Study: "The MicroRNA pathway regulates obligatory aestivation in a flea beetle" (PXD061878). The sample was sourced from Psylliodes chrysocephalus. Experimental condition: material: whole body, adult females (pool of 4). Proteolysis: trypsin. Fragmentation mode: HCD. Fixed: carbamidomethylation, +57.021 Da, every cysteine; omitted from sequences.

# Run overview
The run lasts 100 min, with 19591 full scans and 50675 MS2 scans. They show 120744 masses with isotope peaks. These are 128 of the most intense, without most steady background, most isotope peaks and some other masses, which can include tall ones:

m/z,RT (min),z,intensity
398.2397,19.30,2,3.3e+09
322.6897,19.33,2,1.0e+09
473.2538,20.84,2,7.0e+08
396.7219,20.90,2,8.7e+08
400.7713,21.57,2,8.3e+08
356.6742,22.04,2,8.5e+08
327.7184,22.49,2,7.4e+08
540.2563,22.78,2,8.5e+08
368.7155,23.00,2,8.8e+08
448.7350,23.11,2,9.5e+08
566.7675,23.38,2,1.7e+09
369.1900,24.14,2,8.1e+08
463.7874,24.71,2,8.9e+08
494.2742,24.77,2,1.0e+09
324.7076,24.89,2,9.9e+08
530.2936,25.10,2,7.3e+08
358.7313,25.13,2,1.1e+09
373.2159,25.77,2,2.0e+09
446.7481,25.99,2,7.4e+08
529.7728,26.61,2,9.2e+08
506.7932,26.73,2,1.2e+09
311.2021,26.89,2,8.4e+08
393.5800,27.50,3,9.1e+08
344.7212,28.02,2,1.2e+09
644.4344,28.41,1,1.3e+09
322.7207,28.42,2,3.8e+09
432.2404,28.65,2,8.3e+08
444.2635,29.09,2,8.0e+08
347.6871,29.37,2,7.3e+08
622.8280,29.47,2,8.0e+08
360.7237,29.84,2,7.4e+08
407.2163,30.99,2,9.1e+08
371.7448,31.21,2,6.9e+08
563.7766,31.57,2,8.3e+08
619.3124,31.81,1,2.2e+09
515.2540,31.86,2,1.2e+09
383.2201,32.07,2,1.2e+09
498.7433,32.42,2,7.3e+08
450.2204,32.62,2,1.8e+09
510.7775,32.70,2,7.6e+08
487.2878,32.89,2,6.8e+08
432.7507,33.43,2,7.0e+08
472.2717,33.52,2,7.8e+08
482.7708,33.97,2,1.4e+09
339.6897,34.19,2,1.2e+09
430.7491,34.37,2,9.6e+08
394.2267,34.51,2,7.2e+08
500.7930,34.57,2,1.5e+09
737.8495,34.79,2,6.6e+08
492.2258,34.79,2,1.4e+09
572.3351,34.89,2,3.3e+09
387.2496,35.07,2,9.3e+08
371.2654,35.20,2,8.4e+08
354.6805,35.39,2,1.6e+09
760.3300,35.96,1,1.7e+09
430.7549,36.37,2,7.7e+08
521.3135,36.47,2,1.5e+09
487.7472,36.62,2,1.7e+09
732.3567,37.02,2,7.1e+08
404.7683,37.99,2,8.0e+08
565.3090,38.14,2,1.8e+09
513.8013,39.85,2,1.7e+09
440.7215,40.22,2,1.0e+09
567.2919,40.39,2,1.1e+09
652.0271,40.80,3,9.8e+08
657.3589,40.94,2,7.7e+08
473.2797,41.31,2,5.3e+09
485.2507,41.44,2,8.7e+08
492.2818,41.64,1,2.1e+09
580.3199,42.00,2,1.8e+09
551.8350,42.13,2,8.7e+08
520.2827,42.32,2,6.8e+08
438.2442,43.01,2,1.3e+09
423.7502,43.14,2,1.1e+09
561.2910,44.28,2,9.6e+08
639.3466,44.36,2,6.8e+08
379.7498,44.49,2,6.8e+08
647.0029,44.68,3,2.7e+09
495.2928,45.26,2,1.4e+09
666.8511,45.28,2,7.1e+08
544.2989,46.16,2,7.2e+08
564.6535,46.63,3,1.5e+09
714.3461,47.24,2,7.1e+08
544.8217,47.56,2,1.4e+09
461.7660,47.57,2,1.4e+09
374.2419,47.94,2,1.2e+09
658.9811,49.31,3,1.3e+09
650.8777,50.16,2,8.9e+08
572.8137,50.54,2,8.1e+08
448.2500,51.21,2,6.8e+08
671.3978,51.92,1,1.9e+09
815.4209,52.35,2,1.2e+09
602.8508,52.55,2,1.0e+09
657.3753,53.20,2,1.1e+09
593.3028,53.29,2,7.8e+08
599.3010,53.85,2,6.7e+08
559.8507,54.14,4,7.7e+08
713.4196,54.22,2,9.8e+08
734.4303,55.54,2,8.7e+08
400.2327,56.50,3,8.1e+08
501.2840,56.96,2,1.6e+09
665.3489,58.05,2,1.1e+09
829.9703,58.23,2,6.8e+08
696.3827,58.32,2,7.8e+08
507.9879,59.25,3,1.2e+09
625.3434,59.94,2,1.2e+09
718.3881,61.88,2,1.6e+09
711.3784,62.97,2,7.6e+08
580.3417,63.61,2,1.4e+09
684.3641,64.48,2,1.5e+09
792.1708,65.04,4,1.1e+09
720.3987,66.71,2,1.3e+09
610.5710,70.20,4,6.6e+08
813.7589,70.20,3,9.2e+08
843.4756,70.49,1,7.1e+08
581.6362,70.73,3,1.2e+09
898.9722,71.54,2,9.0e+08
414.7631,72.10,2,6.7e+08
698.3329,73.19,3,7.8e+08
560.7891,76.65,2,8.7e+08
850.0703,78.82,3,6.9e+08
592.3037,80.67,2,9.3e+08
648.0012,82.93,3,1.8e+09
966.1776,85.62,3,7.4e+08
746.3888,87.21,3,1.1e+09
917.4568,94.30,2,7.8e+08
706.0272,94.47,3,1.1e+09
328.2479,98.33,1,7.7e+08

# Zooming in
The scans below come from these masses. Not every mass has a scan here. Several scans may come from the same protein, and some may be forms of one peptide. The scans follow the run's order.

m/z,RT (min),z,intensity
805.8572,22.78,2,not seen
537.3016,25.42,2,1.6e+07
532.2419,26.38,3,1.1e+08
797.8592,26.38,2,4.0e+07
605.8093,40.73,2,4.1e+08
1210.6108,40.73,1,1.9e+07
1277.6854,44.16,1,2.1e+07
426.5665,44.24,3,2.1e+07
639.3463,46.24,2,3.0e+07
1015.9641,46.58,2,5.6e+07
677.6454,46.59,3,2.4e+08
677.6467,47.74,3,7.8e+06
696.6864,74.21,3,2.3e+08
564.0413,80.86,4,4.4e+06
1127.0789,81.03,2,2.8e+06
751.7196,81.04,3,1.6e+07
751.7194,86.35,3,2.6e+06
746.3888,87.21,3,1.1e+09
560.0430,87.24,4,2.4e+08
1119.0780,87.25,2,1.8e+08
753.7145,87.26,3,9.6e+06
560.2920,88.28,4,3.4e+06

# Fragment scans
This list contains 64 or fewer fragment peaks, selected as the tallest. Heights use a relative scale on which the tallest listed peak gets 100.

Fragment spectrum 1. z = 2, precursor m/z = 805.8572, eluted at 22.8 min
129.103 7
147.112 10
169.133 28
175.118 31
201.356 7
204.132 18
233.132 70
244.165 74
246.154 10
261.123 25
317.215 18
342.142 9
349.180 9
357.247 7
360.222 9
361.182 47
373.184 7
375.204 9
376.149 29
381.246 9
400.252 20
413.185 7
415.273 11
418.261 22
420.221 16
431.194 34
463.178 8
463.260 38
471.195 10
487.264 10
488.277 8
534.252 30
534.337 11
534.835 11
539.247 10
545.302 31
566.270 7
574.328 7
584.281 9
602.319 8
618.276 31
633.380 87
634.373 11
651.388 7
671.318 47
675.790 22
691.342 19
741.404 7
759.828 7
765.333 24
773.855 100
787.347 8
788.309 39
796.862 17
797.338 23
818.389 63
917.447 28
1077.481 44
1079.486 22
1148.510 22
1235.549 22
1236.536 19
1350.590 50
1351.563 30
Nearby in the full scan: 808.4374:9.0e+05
Plausible peptides:
- M(+15.99)IDSACVFHNASSR | very high
Source protein: Uncharacterized protein (PSYICH_LOCUS665, A0A9P0CKB1)
Annotated peaks: 175.118 is y1, 349.180 is y3, 420.221 is y4, 534.252 is y5, 671.318 is y6, 818.389 is y7, 917.447 is y8, 1077.481 is y9, 539.247 is y9^2, 1148.510 is y10, 1235.549 is y11, 618.276 is y11^2, 1350.590 is y12, 675.790 is y12^2, 261.123 is b2, 376.149 is b3, 463.178 is b4, 233.132 is a2, 773.855 is p-64^2, 796.862 is p-18^2, 797.338 is p-17^2

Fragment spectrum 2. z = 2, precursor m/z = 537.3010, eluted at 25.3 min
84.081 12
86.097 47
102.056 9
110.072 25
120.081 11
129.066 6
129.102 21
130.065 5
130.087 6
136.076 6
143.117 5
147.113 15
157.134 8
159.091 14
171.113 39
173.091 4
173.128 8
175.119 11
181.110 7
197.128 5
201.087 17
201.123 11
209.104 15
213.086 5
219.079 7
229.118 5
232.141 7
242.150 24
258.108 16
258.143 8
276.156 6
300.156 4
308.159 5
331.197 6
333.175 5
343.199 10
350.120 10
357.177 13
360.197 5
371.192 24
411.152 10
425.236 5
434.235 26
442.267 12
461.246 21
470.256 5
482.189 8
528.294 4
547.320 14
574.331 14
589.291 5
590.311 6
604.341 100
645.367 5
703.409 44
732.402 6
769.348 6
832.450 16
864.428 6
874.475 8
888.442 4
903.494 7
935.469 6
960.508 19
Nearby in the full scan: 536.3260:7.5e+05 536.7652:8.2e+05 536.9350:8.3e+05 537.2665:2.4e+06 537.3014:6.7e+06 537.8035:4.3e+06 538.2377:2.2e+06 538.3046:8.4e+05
Plausible peptides:
- LGAEVGISTAR | very high
Source protein: Uncharacterized protein (PSYICH_LOCUS665, A0A9P0CKB1)
Annotated peaks: 175.119 is y1, 434.235 is y4, 547.320 is y5, 604.341 is y6, 703.409 is y7, 832.450 is y8, 903.494 is y9, 960.508 is y10, 171.113 is b2, 242.150 is b3, 371.192 is b4, 470.256 is b5, 343.199 is y7-18^2, 143.117 is a2, 442.267 is a5, 528.294 is p-18^2, 129.066 is int. GA, 173.091 is int. TA, 173.128 is int. IS-28, 201.087 is int. AE, 201.123 is int. IS, 229.118 is int. EV, 258.108 is int. GAE, 258.143 is int. GIS, 300.156 is int. AEV, 357.177 is int. GAEV, 86.097 is imm(L/I), 102.056 is imm(E)

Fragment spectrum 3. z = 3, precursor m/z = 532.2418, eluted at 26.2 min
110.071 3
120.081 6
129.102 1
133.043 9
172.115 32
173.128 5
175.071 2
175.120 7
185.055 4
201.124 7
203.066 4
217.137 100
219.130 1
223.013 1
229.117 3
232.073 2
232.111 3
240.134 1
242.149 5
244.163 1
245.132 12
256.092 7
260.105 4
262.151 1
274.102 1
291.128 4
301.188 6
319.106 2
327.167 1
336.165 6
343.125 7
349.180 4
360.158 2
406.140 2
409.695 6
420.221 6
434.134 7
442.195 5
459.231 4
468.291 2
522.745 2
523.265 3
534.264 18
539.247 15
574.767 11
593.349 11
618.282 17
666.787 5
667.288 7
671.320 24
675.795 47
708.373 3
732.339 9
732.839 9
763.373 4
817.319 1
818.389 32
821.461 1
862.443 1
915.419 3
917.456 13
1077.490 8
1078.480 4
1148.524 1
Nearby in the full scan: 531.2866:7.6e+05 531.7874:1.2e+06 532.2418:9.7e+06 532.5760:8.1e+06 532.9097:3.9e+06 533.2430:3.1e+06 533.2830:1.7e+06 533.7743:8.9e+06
Against scan 1, the neutral mass is about 16.00 Da lighter. Recurring here: that scan's y6, y7, y8, y9, y9^2, y10, y11^2 and y12^2. Shifted by that mass: that scan's b2 to 245.132, b3 to 360.158.
Plausible peptides:
- MIDSACVFHNASSR | very high
Source protein: Uncharacterized protein (PSYICH_LOCUS665, A0A9P0CKB1)
Annotated peaks: 175.120 is y1, 262.151 is y2, 349.180 is y3, 420.221 is y4, 534.264 is y5, 671.320 is y6, 336.165 is y6^2, 818.389 is y7, 409.695 is y7^2, 917.456 is y8, 459.231 is y8^2, 1077.490 is y9, 539.247 is y9^2, 1148.524 is y10, 574.767 is y10^2, 618.282 is y11^2, 675.795 is y12^2, 732.339 is y13^2, 245.132 is b2, 360.158 is b3, 667.288 is b12^2, 666.787 is y12-18^2, 217.137 is a2, 175.071 is int. SS, 185.055 is int. DS-18, 201.124 is int. ID-28, 203.066 is int. DS, 229.117 is int. ID, 232.073 is int. AC, 232.111 is int. CV-28, 256.092 is int. DSA-18, 260.105 is int. CV, 274.102 is int. DSA, 319.106 is int. SAC, 434.134 is int. DSAC, 110.071 is imm(H), 120.081 is imm(F), 133.043 is imm(C(cam)), 732.839 is y13^2 iso1

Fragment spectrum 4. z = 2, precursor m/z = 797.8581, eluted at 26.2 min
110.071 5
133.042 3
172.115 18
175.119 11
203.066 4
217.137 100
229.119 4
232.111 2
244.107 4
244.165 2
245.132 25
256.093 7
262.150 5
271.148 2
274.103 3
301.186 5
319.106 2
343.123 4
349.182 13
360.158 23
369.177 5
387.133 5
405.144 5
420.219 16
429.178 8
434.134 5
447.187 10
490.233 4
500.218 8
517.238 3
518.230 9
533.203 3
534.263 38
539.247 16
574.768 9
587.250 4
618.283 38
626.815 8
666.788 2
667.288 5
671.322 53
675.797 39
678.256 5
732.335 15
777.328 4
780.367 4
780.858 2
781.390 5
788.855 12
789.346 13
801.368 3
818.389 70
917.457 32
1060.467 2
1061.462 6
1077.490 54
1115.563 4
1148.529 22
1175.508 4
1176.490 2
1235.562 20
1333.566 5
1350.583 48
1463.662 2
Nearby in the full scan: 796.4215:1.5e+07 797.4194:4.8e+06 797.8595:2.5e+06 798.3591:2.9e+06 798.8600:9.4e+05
The same neutral mass as scan 3, in a different charge state and at about the same time. Shared peaks include that scan's y8, y9, y9^2, y10, y10^2, y11^2, y12^2 and y13^2.
Plausible peptides:
- MIDSACVFHNASSR | very high
Source protein: Uncharacterized protein (PSYICH_LOCUS665, A0A9P0CKB1)
Annotated peaks: 175.119 is y1, 262.150 is y2, 349.182 is y3, 420.219 is y4, 534.263 is y5, 671.322 is y6, 818.389 is y7, 917.457 is y8, 1077.490 is y9, 539.247 is y9^2, 1148.529 is y10, 574.768 is y10^2, 1235.562 is y11, 618.283 is y11^2, 1350.583 is y12, 675.797 is y12^2, 1463.662 is y13, 732.335 is y13^2, 245.132 is b2, 360.158 is b3, 447.187 is b4, 518.230 is b5, 678.256 is b6, 777.328 is b7, 1061.462 is b9, 1175.508 is b10, 1333.566 is b12, 667.288 is b12^2, 517.238 is y5-17, 801.368 is y7-17, 1060.467 is y9-17, 666.788 is y12-18^2, 429.178 is b4-18, 500.218 is b5-18, 217.137 is a2, 490.233 is a5, 788.855 is p-18^2, 789.346 is p-17^2, 203.066 is int. DS, 229.119 is int. ID, 256.093 is int. DSA-18, 274.103 is int. DSA, 319.106 is int. SAC, 434.134 is int. DSAC, 110.071 is imm(H), 133.042 is imm(C(cam))

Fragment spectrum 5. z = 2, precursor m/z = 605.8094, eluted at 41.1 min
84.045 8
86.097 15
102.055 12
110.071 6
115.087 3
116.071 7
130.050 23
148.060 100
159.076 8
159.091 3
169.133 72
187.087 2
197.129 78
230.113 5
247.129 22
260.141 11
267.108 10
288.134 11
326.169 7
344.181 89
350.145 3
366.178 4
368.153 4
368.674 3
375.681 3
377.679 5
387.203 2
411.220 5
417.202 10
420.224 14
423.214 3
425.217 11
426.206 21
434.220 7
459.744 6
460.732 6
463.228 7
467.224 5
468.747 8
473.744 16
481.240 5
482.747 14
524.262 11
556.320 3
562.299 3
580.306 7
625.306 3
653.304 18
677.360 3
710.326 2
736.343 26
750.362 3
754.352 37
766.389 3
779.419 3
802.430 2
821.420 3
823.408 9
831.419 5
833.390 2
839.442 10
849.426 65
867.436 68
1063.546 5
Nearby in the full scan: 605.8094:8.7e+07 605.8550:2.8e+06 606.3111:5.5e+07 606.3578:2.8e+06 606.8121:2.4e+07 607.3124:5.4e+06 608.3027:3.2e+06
Plausible peptides:
- TWVHETLPVE | very high
Source protein: Uncharacterized protein (PSYICH_LOCUS665, A0A9P0CKB1)
Annotated peaks: 148.060 is y1, 247.129 is y2, 344.181 is y3, 288.134 is b2, 387.203 is b3, 524.262 is b4, 653.304 is b5, 754.352 is b6, 377.679 is b6^2, 867.436 is b7, 434.220 is b7^2, 482.747 is b8^2, 130.050 is y1-18, 326.169 is y3-18, 736.343 is b6-18, 368.674 is b6-18^2, 849.426 is b7-18, 425.217 is b7-18^2, 473.744 is b8-18^2, 260.141 is a2, 625.306 is a5, 839.442 is a7, 169.133 is int. PV-28, 197.129 is int. PV, 267.108 is int. HE, 350.145 is int. HET-18, 366.178 is int. VHE, 368.153 is int. HET, 423.214 is int. WVH, 467.224 is int. VHET, 481.240 is int. HETL, 84.045 is imm(E-18), 86.097 is imm(L/I), 102.055 is imm(E), 110.071 is imm(H), 159.091 is imm(W)

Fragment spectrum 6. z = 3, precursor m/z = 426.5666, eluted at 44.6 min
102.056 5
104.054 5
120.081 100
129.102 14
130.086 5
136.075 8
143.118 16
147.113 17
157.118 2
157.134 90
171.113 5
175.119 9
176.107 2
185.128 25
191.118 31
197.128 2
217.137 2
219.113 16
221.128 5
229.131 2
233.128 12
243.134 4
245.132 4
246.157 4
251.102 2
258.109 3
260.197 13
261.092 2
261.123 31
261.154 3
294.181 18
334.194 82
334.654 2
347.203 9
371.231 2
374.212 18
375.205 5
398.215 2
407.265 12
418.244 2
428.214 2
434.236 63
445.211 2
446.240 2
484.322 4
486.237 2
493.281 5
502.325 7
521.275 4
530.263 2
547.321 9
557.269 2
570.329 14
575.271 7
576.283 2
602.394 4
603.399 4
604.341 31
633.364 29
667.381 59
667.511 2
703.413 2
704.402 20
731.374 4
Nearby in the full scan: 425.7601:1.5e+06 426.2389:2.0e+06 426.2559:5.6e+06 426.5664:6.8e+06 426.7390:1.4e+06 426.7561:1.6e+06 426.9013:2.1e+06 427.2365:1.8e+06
Compared with scan 2, this peptide measures about 204.09 Da heavier. Shared peaks include scan 2's y1, y4, y5, y6 and y7. Moved by the same mass: scan 2's b2 to 375.205 (b4 here), b3 to 446.240 (b5 here).
Plausible peptides:
- FGLGAEVGISTAR | very high
Source protein: Uncharacterized protein (PSYICH_LOCUS665, A0A9P0CKB1)
Annotated peaks: 175.119 is y1, 246.157 is y2, 347.203 is y3, 434.236 is y4, 547.321 is y5, 604.341 is y6, 703.413 is y7, 375.205 is b4, 446.240 is b5, 731.374 is b8, 229.131 is y2-17, 557.269 is b6-18, 418.244 is a5, 258.109 is int. GAE, 102.056 is imm(E), 120.081 is imm(F)

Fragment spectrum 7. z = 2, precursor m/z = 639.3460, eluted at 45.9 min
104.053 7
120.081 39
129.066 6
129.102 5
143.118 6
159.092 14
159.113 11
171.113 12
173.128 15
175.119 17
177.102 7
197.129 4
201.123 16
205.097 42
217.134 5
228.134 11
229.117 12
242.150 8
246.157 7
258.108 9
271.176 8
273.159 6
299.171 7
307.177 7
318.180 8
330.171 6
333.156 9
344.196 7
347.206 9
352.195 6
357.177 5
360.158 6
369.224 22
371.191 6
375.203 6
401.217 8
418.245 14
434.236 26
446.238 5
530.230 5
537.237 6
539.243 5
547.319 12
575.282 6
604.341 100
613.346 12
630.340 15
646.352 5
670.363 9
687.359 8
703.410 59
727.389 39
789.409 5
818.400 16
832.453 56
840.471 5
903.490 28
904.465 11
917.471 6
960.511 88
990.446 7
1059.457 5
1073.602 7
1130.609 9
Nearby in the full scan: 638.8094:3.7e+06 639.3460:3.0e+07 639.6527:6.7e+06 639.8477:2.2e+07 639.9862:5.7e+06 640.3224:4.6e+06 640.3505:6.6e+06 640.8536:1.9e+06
The same neutral mass as scan 6, in a different charge state. The peaks in common include that scan's b5, y1, y2, y3, y4, y5, y6 and y7.
Plausible peptides:
- FGLGAEVGISTAR | very high
Source protein: Uncharacterized protein (PSYICH_LOCUS665, A0A9P0CKB1)
Annotated peaks: 175.119 is y1, 246.157 is y2, 347.206 is y3, 434.236 is y4, 547.319 is y5, 604.341 is y6, 703.410 is y7, 832.453 is y8, 903.490 is y9, 960.511 is y10, 1073.602 is y11, 1130.609 is y12, 205.097 is b2, 318.180 is b3, 375.203 is b4, 446.238 is b5, 575.282 is b6, 177.102 is a2, 418.245 is a5, 630.340 is p-18^2, 129.066 is int. GA, 143.118 is int. GL-28, 171.113 is int. GL, 173.128 is int. IS-28, 201.123 is int. IS, 228.134 is int. GLG, 229.117 is int. EV, 242.150 is int. LGA, 258.108 is int. GAE, 299.171 is int. GLGA, 357.177 is int. GAEV, 371.191 is int. LGAE, 120.081 is imm(F)

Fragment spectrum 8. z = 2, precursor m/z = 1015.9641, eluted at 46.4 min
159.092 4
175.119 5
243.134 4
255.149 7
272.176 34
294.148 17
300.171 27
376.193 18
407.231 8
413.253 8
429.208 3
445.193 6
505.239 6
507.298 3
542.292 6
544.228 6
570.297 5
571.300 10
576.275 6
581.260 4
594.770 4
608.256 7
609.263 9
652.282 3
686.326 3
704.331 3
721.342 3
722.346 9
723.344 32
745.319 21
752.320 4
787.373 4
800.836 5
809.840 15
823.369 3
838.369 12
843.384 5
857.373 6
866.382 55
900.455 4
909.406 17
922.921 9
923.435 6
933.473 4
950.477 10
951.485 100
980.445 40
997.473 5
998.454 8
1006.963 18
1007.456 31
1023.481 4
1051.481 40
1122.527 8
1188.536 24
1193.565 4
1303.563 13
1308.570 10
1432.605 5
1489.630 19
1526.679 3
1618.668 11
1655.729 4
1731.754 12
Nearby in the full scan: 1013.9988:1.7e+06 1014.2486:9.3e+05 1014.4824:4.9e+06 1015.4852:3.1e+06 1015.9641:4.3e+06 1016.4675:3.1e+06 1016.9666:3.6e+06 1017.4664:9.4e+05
Plausible peptides:
- WILEGEDHAAADFAEGGSR | very high
Source protein: Uncharacterized protein (PSYICH_LOCUS665, A0A9P0CKB1)
Annotated peaks: 175.119 is y1, 376.193 is y4, 505.239 is y5, 576.275 is y6, 723.344 is y7, 838.369 is y8, 909.406 is y9, 1188.536 is y12, 594.770 is y12^2, 1303.563 is y13, 652.282 is y13^2, 1432.605 is y14, 1489.630 is y15, 745.319 is y15^2, 1618.668 is y16, 809.840 is y16^2, 1731.754 is y17, 866.382 is y17^2, 922.921 is y18^2, 300.171 is b2, 413.253 is b3, 542.292 is b4, 843.384 is b7, 980.445 is b8, 1051.481 is b9, 1122.527 is b10, 1193.565 is b11, 1308.570 is b12, 1526.679 is b14, 1655.729 is b15, 800.836 is y16-18^2, 857.373 is y17-18^2, 272.176 is a2, 1023.481 is a9, 1006.963 is p-18^2, 1007.456 is p-17^2, 243.134 is int. LE, 159.092 is imm(W)

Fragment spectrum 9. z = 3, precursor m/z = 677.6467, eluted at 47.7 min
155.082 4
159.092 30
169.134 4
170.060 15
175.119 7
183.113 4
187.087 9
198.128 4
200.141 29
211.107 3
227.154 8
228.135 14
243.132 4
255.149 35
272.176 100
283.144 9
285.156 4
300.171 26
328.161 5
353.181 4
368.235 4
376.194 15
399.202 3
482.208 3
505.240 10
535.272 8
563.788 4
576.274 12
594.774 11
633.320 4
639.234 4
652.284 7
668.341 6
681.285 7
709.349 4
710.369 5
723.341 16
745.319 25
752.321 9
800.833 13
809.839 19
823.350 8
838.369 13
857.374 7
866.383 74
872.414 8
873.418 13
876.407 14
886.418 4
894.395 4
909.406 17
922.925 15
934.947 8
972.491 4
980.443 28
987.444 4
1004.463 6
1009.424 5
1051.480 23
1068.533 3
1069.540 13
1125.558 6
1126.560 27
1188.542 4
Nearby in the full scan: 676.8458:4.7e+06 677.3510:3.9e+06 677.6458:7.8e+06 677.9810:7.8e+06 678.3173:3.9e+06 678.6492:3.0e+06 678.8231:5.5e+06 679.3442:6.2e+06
The same neutral mass as scan 8, at another charge. Shared peaks include that scan's y9, y12, y12^2, y13^2, y15^2, y16^2, y17^2 and y18^2.
Plausible peptides:
- WILEGEDHAAADFAEGGSR | very high
Source protein: Uncharacterized protein (PSYICH_LOCUS665, A0A9P0CKB1)
Annotated peaks: 175.119 is y1, 376.194 is y4, 505.240 is y5, 576.274 is y6, 723.341 is y7, 838.369 is y8, 909.406 is y9, 1188.542 is y12, 594.774 is y12^2, 652.284 is y13^2, 745.319 is y15^2, 809.839 is y16^2, 866.383 is y17^2, 922.925 is y18^2, 300.171 is b2, 980.443 is b8, 1051.480 is b9, 482.208 is y10-17^2, 800.833 is y16-18^2, 857.374 is y17-18^2, 272.176 is a2, 243.132 is int. LE, 159.092 is imm(W)
Probably mixed in: NLGPVYEEYLR/2 at m/z 676.85, with 228.135 is b2, 285.156 is b3, 709.349 is y5, 872.414 is y6, 1068.533 is y8, 1125.558 is y9

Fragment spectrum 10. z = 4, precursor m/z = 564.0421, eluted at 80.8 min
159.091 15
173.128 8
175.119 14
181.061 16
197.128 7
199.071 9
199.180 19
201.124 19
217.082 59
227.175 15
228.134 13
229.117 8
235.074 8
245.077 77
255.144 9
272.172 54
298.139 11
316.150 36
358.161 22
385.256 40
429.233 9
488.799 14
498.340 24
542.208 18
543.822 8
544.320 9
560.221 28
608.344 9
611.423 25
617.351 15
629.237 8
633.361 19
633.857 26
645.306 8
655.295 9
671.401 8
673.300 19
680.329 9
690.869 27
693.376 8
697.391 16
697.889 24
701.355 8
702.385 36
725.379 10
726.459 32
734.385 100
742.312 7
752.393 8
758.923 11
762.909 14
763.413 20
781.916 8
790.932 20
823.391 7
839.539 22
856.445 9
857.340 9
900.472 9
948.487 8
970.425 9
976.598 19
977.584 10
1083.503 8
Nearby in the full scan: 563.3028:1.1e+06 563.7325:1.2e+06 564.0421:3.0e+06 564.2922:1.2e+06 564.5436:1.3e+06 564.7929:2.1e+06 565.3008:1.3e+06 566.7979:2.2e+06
Plausible peptides:
- DEISDLLSM(+15.99)EQHIDLIIPR | very high
Source protein: Uncharacterized protein (PSYICH_LOCUS665, A0A9P0CKB1)
Annotated peaks: 175.119 is y1, 272.172 is y2, 385.256 is y3, 498.340 is y4, 611.423 is y5, 726.459 is y6, 839.539 is y7, 976.598 is y8, 488.799 is y8^2, 617.351 is y10^2, 690.869 is y11^2, 734.385 is y12^2, 790.932 is y13^2, 245.077 is b2, 358.161 is b3, 560.221 is b5, 673.300 is b6, 255.144 is y2-17, 543.822 is y9-18^2, 544.320 is y9-17^2, 608.344 is y10-18^2, 702.385 is y12-64^2, 725.379 is y12-18^2, 758.923 is y13-64^2, 781.916 is y13-18^2, 542.208 is b5-18, 655.295 is b6-18, 217.082 is a2, 645.306 is a6, 173.128 is int. IS-28, 199.180 is int. LL-28, 201.124 is int. IS, 227.175 is int. LL, 229.117 is int. DL, 235.074 is int. SM(+15.99), 298.139 is int. ISD-18, 316.150 is int. ISD, 429.233 is int. ISDL

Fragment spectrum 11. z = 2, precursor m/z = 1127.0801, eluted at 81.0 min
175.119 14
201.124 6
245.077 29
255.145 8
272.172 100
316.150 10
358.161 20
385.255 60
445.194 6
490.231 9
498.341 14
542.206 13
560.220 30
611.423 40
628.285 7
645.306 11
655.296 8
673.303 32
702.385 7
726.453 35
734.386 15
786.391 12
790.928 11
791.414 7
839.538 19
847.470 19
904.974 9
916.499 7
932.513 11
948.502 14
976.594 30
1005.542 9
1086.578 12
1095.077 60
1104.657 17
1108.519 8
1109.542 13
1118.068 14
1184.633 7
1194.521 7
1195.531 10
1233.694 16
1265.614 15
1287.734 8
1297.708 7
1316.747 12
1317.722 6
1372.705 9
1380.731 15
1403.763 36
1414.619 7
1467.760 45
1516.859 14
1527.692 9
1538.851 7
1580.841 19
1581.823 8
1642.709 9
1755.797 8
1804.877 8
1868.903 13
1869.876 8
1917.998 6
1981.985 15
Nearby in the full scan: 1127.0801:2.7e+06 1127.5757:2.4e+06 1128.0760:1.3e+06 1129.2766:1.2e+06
Same neutral mass as scan 10, at another charge and at about the same time. Recurring here: scan 10's y3, y4, y5, y6, y7, y8, y12^2 and y13^2.
Plausible peptides:
- DEISDLLSM(+15.99)EQHIDLIIPR | very high
Source protein: Uncharacterized protein (PSYICH_LOCUS665, A0A9P0CKB1)
Annotated peaks: 175.119 is y1, 272.172 is y2, 385.255 is y3, 498.341 is y4, 611.423 is y5, 726.453 is y6, 839.538 is y7, 976.594 is y8, 1104.657 is y9, 1233.694 is y10, 1380.731 is y11, 1467.760 is y12, 734.386 is y12^2, 1580.841 is y13, 790.928 is y13^2, 847.470 is y14^2, 904.974 is y15^2, 948.502 is y16^2, 245.077 is b2, 358.161 is b3, 445.194 is b4, 560.220 is b5, 673.303 is b6, 786.391 is b7, 1414.619 is b12, 1527.692 is b13, 1642.709 is b14, 1755.797 is b15, 1868.903 is b16, 1981.985 is b17, 255.145 is y2-17, 1403.763 is y12-64, 702.385 is y12-64^2, 916.499 is y16-64^2, 542.206 is b5-18, 655.296 is b6-18, 645.306 is a6, 1095.077 is p-64^2, 1118.068 is p-18^2, 201.124 is int. IS, 316.150 is int. ISD

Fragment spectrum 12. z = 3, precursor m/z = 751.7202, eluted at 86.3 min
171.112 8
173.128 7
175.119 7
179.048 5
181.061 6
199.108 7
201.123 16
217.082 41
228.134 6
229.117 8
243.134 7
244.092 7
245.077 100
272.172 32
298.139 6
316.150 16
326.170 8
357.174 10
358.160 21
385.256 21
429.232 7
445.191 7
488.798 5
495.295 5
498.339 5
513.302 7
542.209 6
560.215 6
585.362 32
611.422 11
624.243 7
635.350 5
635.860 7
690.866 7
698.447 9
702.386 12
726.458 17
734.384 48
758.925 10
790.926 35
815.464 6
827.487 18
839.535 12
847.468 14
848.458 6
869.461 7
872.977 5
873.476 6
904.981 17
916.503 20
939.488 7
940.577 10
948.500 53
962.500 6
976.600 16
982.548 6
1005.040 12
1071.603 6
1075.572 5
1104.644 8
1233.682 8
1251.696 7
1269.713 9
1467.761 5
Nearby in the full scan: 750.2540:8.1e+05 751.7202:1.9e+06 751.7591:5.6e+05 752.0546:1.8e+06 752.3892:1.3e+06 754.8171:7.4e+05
Same neutral mass as scan 10, in a different charge state, but 6 min later. Shared peaks include that scan's y4, y5, y7, y8, y8^2, y11^2, y12^2 and y13^2.
Plausible peptides:
- DEISDLLSM(+15.99)EQHIDLIIPR | very high
Source protein: Uncharacterized protein (PSYICH_LOCUS665, A0A9P0CKB1)
Annotated peaks: 175.119 is y1, 272.172 is y2, 385.256 is y3, 498.339 is y4, 611.422 is y5, 839.535 is y7, 976.600 is y8, 488.798 is y8^2, 1104.644 is y9, 690.866 is y11^2, 1467.761 is y12, 734.384 is y12^2, 790.926 is y13^2, 847.468 is y14^2, 904.981 is y15^2, 948.500 is y16^2, 1005.040 is y17^2, 245.077 is b2, 358.160 is b3, 445.191 is b4, 560.215 is b5, 702.386 is y12-64^2, 758.925 is y13-64^2, 815.464 is y14-64^2, 872.977 is y15-64^2, 916.503 is y16-64^2, 939.488 is y16-18^2, 542.209 is b5-18, 217.082 is a2, 173.128 is int. IS-28, 201.123 is int. IS, 229.117 is int. DL, 243.134 is int. EI, 298.139 is int. ISD-18, 316.150 is int. ISD, 429.232 is int. ISDL, 873.476 is y15-64^2 iso1

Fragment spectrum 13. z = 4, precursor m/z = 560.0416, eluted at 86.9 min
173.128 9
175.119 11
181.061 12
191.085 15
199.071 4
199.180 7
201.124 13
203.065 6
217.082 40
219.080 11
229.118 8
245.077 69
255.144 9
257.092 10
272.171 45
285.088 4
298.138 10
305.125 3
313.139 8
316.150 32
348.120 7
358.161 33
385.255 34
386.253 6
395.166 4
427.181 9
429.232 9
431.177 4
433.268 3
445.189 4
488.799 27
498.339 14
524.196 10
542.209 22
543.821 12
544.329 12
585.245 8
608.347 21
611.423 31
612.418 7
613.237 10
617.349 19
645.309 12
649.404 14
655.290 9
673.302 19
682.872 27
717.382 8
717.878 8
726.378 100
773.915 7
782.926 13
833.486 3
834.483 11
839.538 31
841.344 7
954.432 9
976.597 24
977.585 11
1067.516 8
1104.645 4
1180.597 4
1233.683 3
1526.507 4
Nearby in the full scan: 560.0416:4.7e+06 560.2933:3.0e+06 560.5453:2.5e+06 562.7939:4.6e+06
Compared with scan 12, this peptide measures about 16.00 Da lighter. The peaks in common include that scan's y2, y3, y4, y5, y7, y8, y8^2 and y9. Shifted by that mass, divided by the ion's charge: scan 12's y11^2 to 682.872, y12^2 to 726.378, y13^2 to 782.926.
Plausible peptides:
- DEISDLLSMEQHIDLIIPR | very high
Source protein: Uncharacterized protein (PSYICH_LOCUS665, A0A9P0CKB1)
Annotated peaks: 175.119 is y1, 272.171 is y2, 385.255 is y3, 498.339 is y4, 611.423 is y5, 839.538 is y7, 976.597 is y8, 488.799 is y8^2, 1104.645 is y9, 1233.683 is y10, 617.349 is y10^2, 682.872 is y11^2, 726.378 is y12^2, 782.926 is y13^2, 245.077 is b2, 358.161 is b3, 445.189 is b4, 673.302 is b6, 255.144 is y2-17, 543.821 is y9-18^2, 608.347 is y10-18^2, 717.382 is y12-18^2, 717.878 is y12-17^2, 773.915 is y13-18^2, 427.181 is b4-18, 542.209 is b5-18, 655.290 is b6-18, 217.082 is a2, 645.309 is a6, 173.128 is int. IS-28, 191.085 is int. SM-28, 201.124 is int. IS, 203.065 is int. SD, 219.080 is int. SM, 229.118 is int. DL, 298.138 is int. ISD-18, 316.150 is int. ISD, 348.120 is int. SME, 395.166 is int. EQH, 429.232 is int. ISDL

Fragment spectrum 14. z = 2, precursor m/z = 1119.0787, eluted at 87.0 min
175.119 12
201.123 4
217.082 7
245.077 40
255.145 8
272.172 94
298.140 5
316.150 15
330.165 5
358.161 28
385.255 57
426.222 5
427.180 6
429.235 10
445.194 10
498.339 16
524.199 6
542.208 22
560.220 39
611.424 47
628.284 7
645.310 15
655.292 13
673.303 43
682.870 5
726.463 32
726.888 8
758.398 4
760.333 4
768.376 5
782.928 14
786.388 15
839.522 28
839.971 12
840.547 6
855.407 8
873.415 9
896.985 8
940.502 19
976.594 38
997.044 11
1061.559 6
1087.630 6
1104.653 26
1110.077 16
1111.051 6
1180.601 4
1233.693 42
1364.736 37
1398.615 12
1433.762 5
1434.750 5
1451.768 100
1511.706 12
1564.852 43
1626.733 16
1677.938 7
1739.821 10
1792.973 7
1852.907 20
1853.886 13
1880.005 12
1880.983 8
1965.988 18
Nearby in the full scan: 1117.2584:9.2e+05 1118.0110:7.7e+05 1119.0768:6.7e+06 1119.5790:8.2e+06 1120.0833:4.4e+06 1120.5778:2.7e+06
The same neutral mass as scan 13, in a different charge state and at about the same time. The peaks in common include that scan's y3, y4, y5, y8, y9, y10, y11^2 and y13^2.
Plausible peptides:
- DEISDLLSMEQHIDLIIPR | very high
Source protein: Uncharacterized protein (PSYICH_LOCUS665, A0A9P0CKB1)
Annotated peaks: 175.119 is y1, 272.172 is y2, 385.255 is y3, 498.339 is y4, 611.424 is y5, 976.594 is y8, 1104.653 is y9, 1233.693 is y10, 1364.736 is y11, 682.870 is y11^2, 1451.768 is y12, 1564.852 is y13, 782.928 is y13^2, 1677.938 is y14, 1792.973 is y15, 896.985 is y15^2, 1880.005 is y16, 940.502 is y16^2, 997.044 is y17^2, 1061.559 is y18^2, 245.077 is b2, 358.161 is b3, 445.194 is b4, 560.220 is b5, 673.303 is b6, 786.388 is b7, 873.415 is b8, 1398.615 is b12, 1511.706 is b13, 1626.733 is b14, 1739.821 is b15, 1852.907 is b16, 1965.988 is b17, 255.145 is y2-17, 1087.630 is y9-17, 1433.762 is y12-18, 1434.750 is y12-17, 427.180 is b4-18, 542.208 is b5-18, 655.292 is b6-18, 768.376 is b7-18, 855.407 is b8-18, 217.082 is a2, 330.165 is a3, 645.310 is a6, 758.398 is a7, 1110.077 is p-18^2, 201.123 is int. IS, 298.140 is int. ISD-18, 316.150 is int. ISD, 429.235 is int. ISDL

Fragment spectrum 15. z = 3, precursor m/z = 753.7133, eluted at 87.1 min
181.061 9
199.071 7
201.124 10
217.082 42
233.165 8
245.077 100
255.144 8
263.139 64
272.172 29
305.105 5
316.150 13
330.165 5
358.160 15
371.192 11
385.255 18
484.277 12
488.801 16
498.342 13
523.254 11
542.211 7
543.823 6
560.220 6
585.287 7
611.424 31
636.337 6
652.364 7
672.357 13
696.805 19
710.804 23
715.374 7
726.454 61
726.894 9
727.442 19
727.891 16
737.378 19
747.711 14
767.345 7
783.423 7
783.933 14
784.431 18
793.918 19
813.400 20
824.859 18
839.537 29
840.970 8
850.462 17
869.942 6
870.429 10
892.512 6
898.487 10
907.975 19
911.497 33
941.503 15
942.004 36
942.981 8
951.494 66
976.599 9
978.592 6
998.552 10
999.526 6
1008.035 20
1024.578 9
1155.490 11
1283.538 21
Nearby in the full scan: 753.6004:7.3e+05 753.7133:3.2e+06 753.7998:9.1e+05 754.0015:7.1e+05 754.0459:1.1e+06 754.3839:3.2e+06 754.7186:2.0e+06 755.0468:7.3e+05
Compared with scan 14, the neutral mass is about 21.98 Da heavier. Recurring here: that scan's b2, b3, b5, y2, y3, y4, y5 and y8. Shifted by that mass, divided by the ion's charge: that scan's y13^2 to 793.918, y15^2 to 907.975, y16^2 to 951.494, y17^2 to 1008.035.
Plausible peptides:
- DEISDLLSMEQHIDLIIPR with a sodium ion in place of a proton (+21.982 Da) (unlocalised) | high
Source protein: Uncharacterized protein (PSYICH_LOCUS665, A0A9P0CKB1)
Annotated peaks: 272.172 is y2, 385.255 is y3, 498.342 is y4, 611.424 is y5, 726.454 is y6, 839.537 is y7, 976.599 is y8, 488.801 is y8^2, 737.378 is y12^2, 793.918 is y13^2, 850.462 is y14^2, 907.975 is y15^2, 951.494 is y16^2, 1008.035 is y17^2, 672.357 is y17^3, 715.374 is y18^3, 245.077 is b2, 358.160 is b3, 560.220 is b5, 1155.490 is b10, 1283.538 is b11, 710.804 is b12^2, 767.345 is b13^2, 824.859 is b14^2, 255.144 is y2-17, 543.823 is y9-18^2, 942.981 is y16-17^2, 999.526 is y17-17^2, 542.211 is b5-18, 217.082 is a2, 330.165 is a3, 747.711 is p-18^3, 201.124 is int. IS, 316.150 is int. ISD

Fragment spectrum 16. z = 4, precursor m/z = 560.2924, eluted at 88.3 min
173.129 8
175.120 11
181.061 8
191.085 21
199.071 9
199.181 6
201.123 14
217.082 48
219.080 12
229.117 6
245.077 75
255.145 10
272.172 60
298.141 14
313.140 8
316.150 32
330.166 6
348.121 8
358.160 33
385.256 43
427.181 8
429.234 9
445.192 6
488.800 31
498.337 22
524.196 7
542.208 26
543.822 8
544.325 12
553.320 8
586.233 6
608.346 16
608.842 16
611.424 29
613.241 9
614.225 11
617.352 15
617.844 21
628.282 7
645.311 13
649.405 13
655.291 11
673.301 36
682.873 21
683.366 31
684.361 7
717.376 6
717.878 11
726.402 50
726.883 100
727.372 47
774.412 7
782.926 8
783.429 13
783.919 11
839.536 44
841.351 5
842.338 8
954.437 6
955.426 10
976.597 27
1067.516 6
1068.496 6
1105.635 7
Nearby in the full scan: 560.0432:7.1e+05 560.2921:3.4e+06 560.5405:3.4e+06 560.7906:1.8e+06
Compared with scan 14, the neutral mass is about 1.00 Da heavier. The peaks in common include that scan's b4, b6, y1, y2, y3, y4, y5 and y8. Shifted by that mass, divided by the ion's charge: that scan's y9 to 1105.635, y11^2 to 683.366, y13^2 to 783.429.
Plausible peptides:
- DEISDLLSMEQ(+0.98)HIDLIIPR | moderate
- DEISDLLSMEQHIDLIIPR as its M+1 isotope | very low
Source protein: Uncharacterized protein (PSYICH_LOCUS665, A0A9P0CKB1)
Annotated peaks (first sequence): 175.120 is y1, 272.172 is y2, 385.256 is y3, 498.337 is y4, 611.424 is y5, 839.536 is y7, 976.597 is y8, 488.800 is y8^2, 1105.635 is y9, 553.320 is y9^2, 617.844 is y10^2, 683.366 is y11^2, 726.883 is y12^2, 783.429 is y13^2, 245.077 is b2, 358.160 is b3, 445.192 is b4, 673.301 is b6, 255.145 is y2-17, 608.842 is y10-18^2, 717.878 is y12-18^2, 774.412 is y13-18^2, 427.181 is b4-18, 542.208 is b5-18, 655.291 is b6-18, 217.082 is a2, 330.166 is a3, 645.311 is a6, 173.129 is int. IS-28, 191.085 is int. SM-28, 201.123 is int. IS, 219.080 is int. SM, 229.117 is int. DL, 298.141 is int. ISD-18, 316.150 is int. ISD, 348.121 is int. SME, 429.234 is int. ISDL

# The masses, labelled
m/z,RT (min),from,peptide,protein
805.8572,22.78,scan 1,M(+15.99)IDSACVFHNASSR,Uncharacterized protein (A0A9P0CKB1)
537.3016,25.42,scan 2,LGAEVGISTAR,Uncharacterized protein (A0A9P0CKB1)
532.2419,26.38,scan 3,MIDSACVFHNASSR,Uncharacterized protein (A0A9P0CKB1)
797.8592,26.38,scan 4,MIDSACVFHNASSR,Uncharacterized protein (A0A9P0CKB1)
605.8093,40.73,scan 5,TWVHETLPVE,Uncharacterized protein (A0A9P0CKB1)
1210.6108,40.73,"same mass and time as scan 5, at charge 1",TWVHETLPVE,Uncharacterized protein (A0A9P0CKB1)
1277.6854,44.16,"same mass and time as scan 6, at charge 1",FGLGAEVGISTAR,Uncharacterized protein (A0A9P0CKB1)
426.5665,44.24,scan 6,FGLGAEVGISTAR,Uncharacterized protein (A0A9P0CKB1)
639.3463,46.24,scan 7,FGLGAEVGISTAR,Uncharacterized protein (A0A9P0CKB1)
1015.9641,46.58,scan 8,WILEGEDHAAADFAEGGSR,Uncharacterized protein (A0A9P0CKB1)
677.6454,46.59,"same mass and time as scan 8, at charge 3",WILEGEDHAAADFAEGGSR,Uncharacterized protein (A0A9P0CKB1)
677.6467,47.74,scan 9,WILEGEDHAAADFAEGGSR,Uncharacterized protein (A0A9P0CKB1)
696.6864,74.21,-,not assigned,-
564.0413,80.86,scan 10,DEISDLLSM(+15.99)EQHIDLIIPR,Uncharacterized protein (A0A9P0CKB1)
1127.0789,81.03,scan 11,DEISDLLSM(+15.99)EQHIDLIIPR,Uncharacterized protein (A0A9P0CKB1)
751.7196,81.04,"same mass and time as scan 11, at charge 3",DEISDLLSM(+15.99)EQHIDLIIPR,Uncharacterized protein (A0A9P0CKB1)
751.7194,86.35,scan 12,DEISDLLSM(+15.99)EQHIDLIIPR,Uncharacterized protein (A0A9P0CKB1)
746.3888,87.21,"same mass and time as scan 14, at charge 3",DEISDLLSMEQHIDLIIPR,Uncharacterized protein (A0A9P0CKB1)
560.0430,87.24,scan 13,DEISDLLSMEQHIDLIIPR,Uncharacterized protein (A0A9P0CKB1)
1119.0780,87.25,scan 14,DEISDLLSMEQHIDLIIPR,Uncharacterized protein (A0A9P0CKB1)
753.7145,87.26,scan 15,DEISDLLSMEQHIDLIIPR + a sodium ion in place of a proton (+21.982 Da) (site open),Uncharacterized protein (A0A9P0CKB1)
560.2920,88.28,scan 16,DEISDLLSMEQ(+0.98)HIDLIIPR (uncertain),Uncharacterized protein (A0A9P0CKB1)

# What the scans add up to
- Scans 1, 2, 3, 4, 5, 6, 7, 8, 9, 10, 11, 12, 13, 14, 15 and 16: 6 peptides of Uncharacterized protein (PSYICH_LOCUS665, A0A9P0CKB1). These scans cover residues 533-551, 584-597, 604-616 and 633-661 of its 661 residues.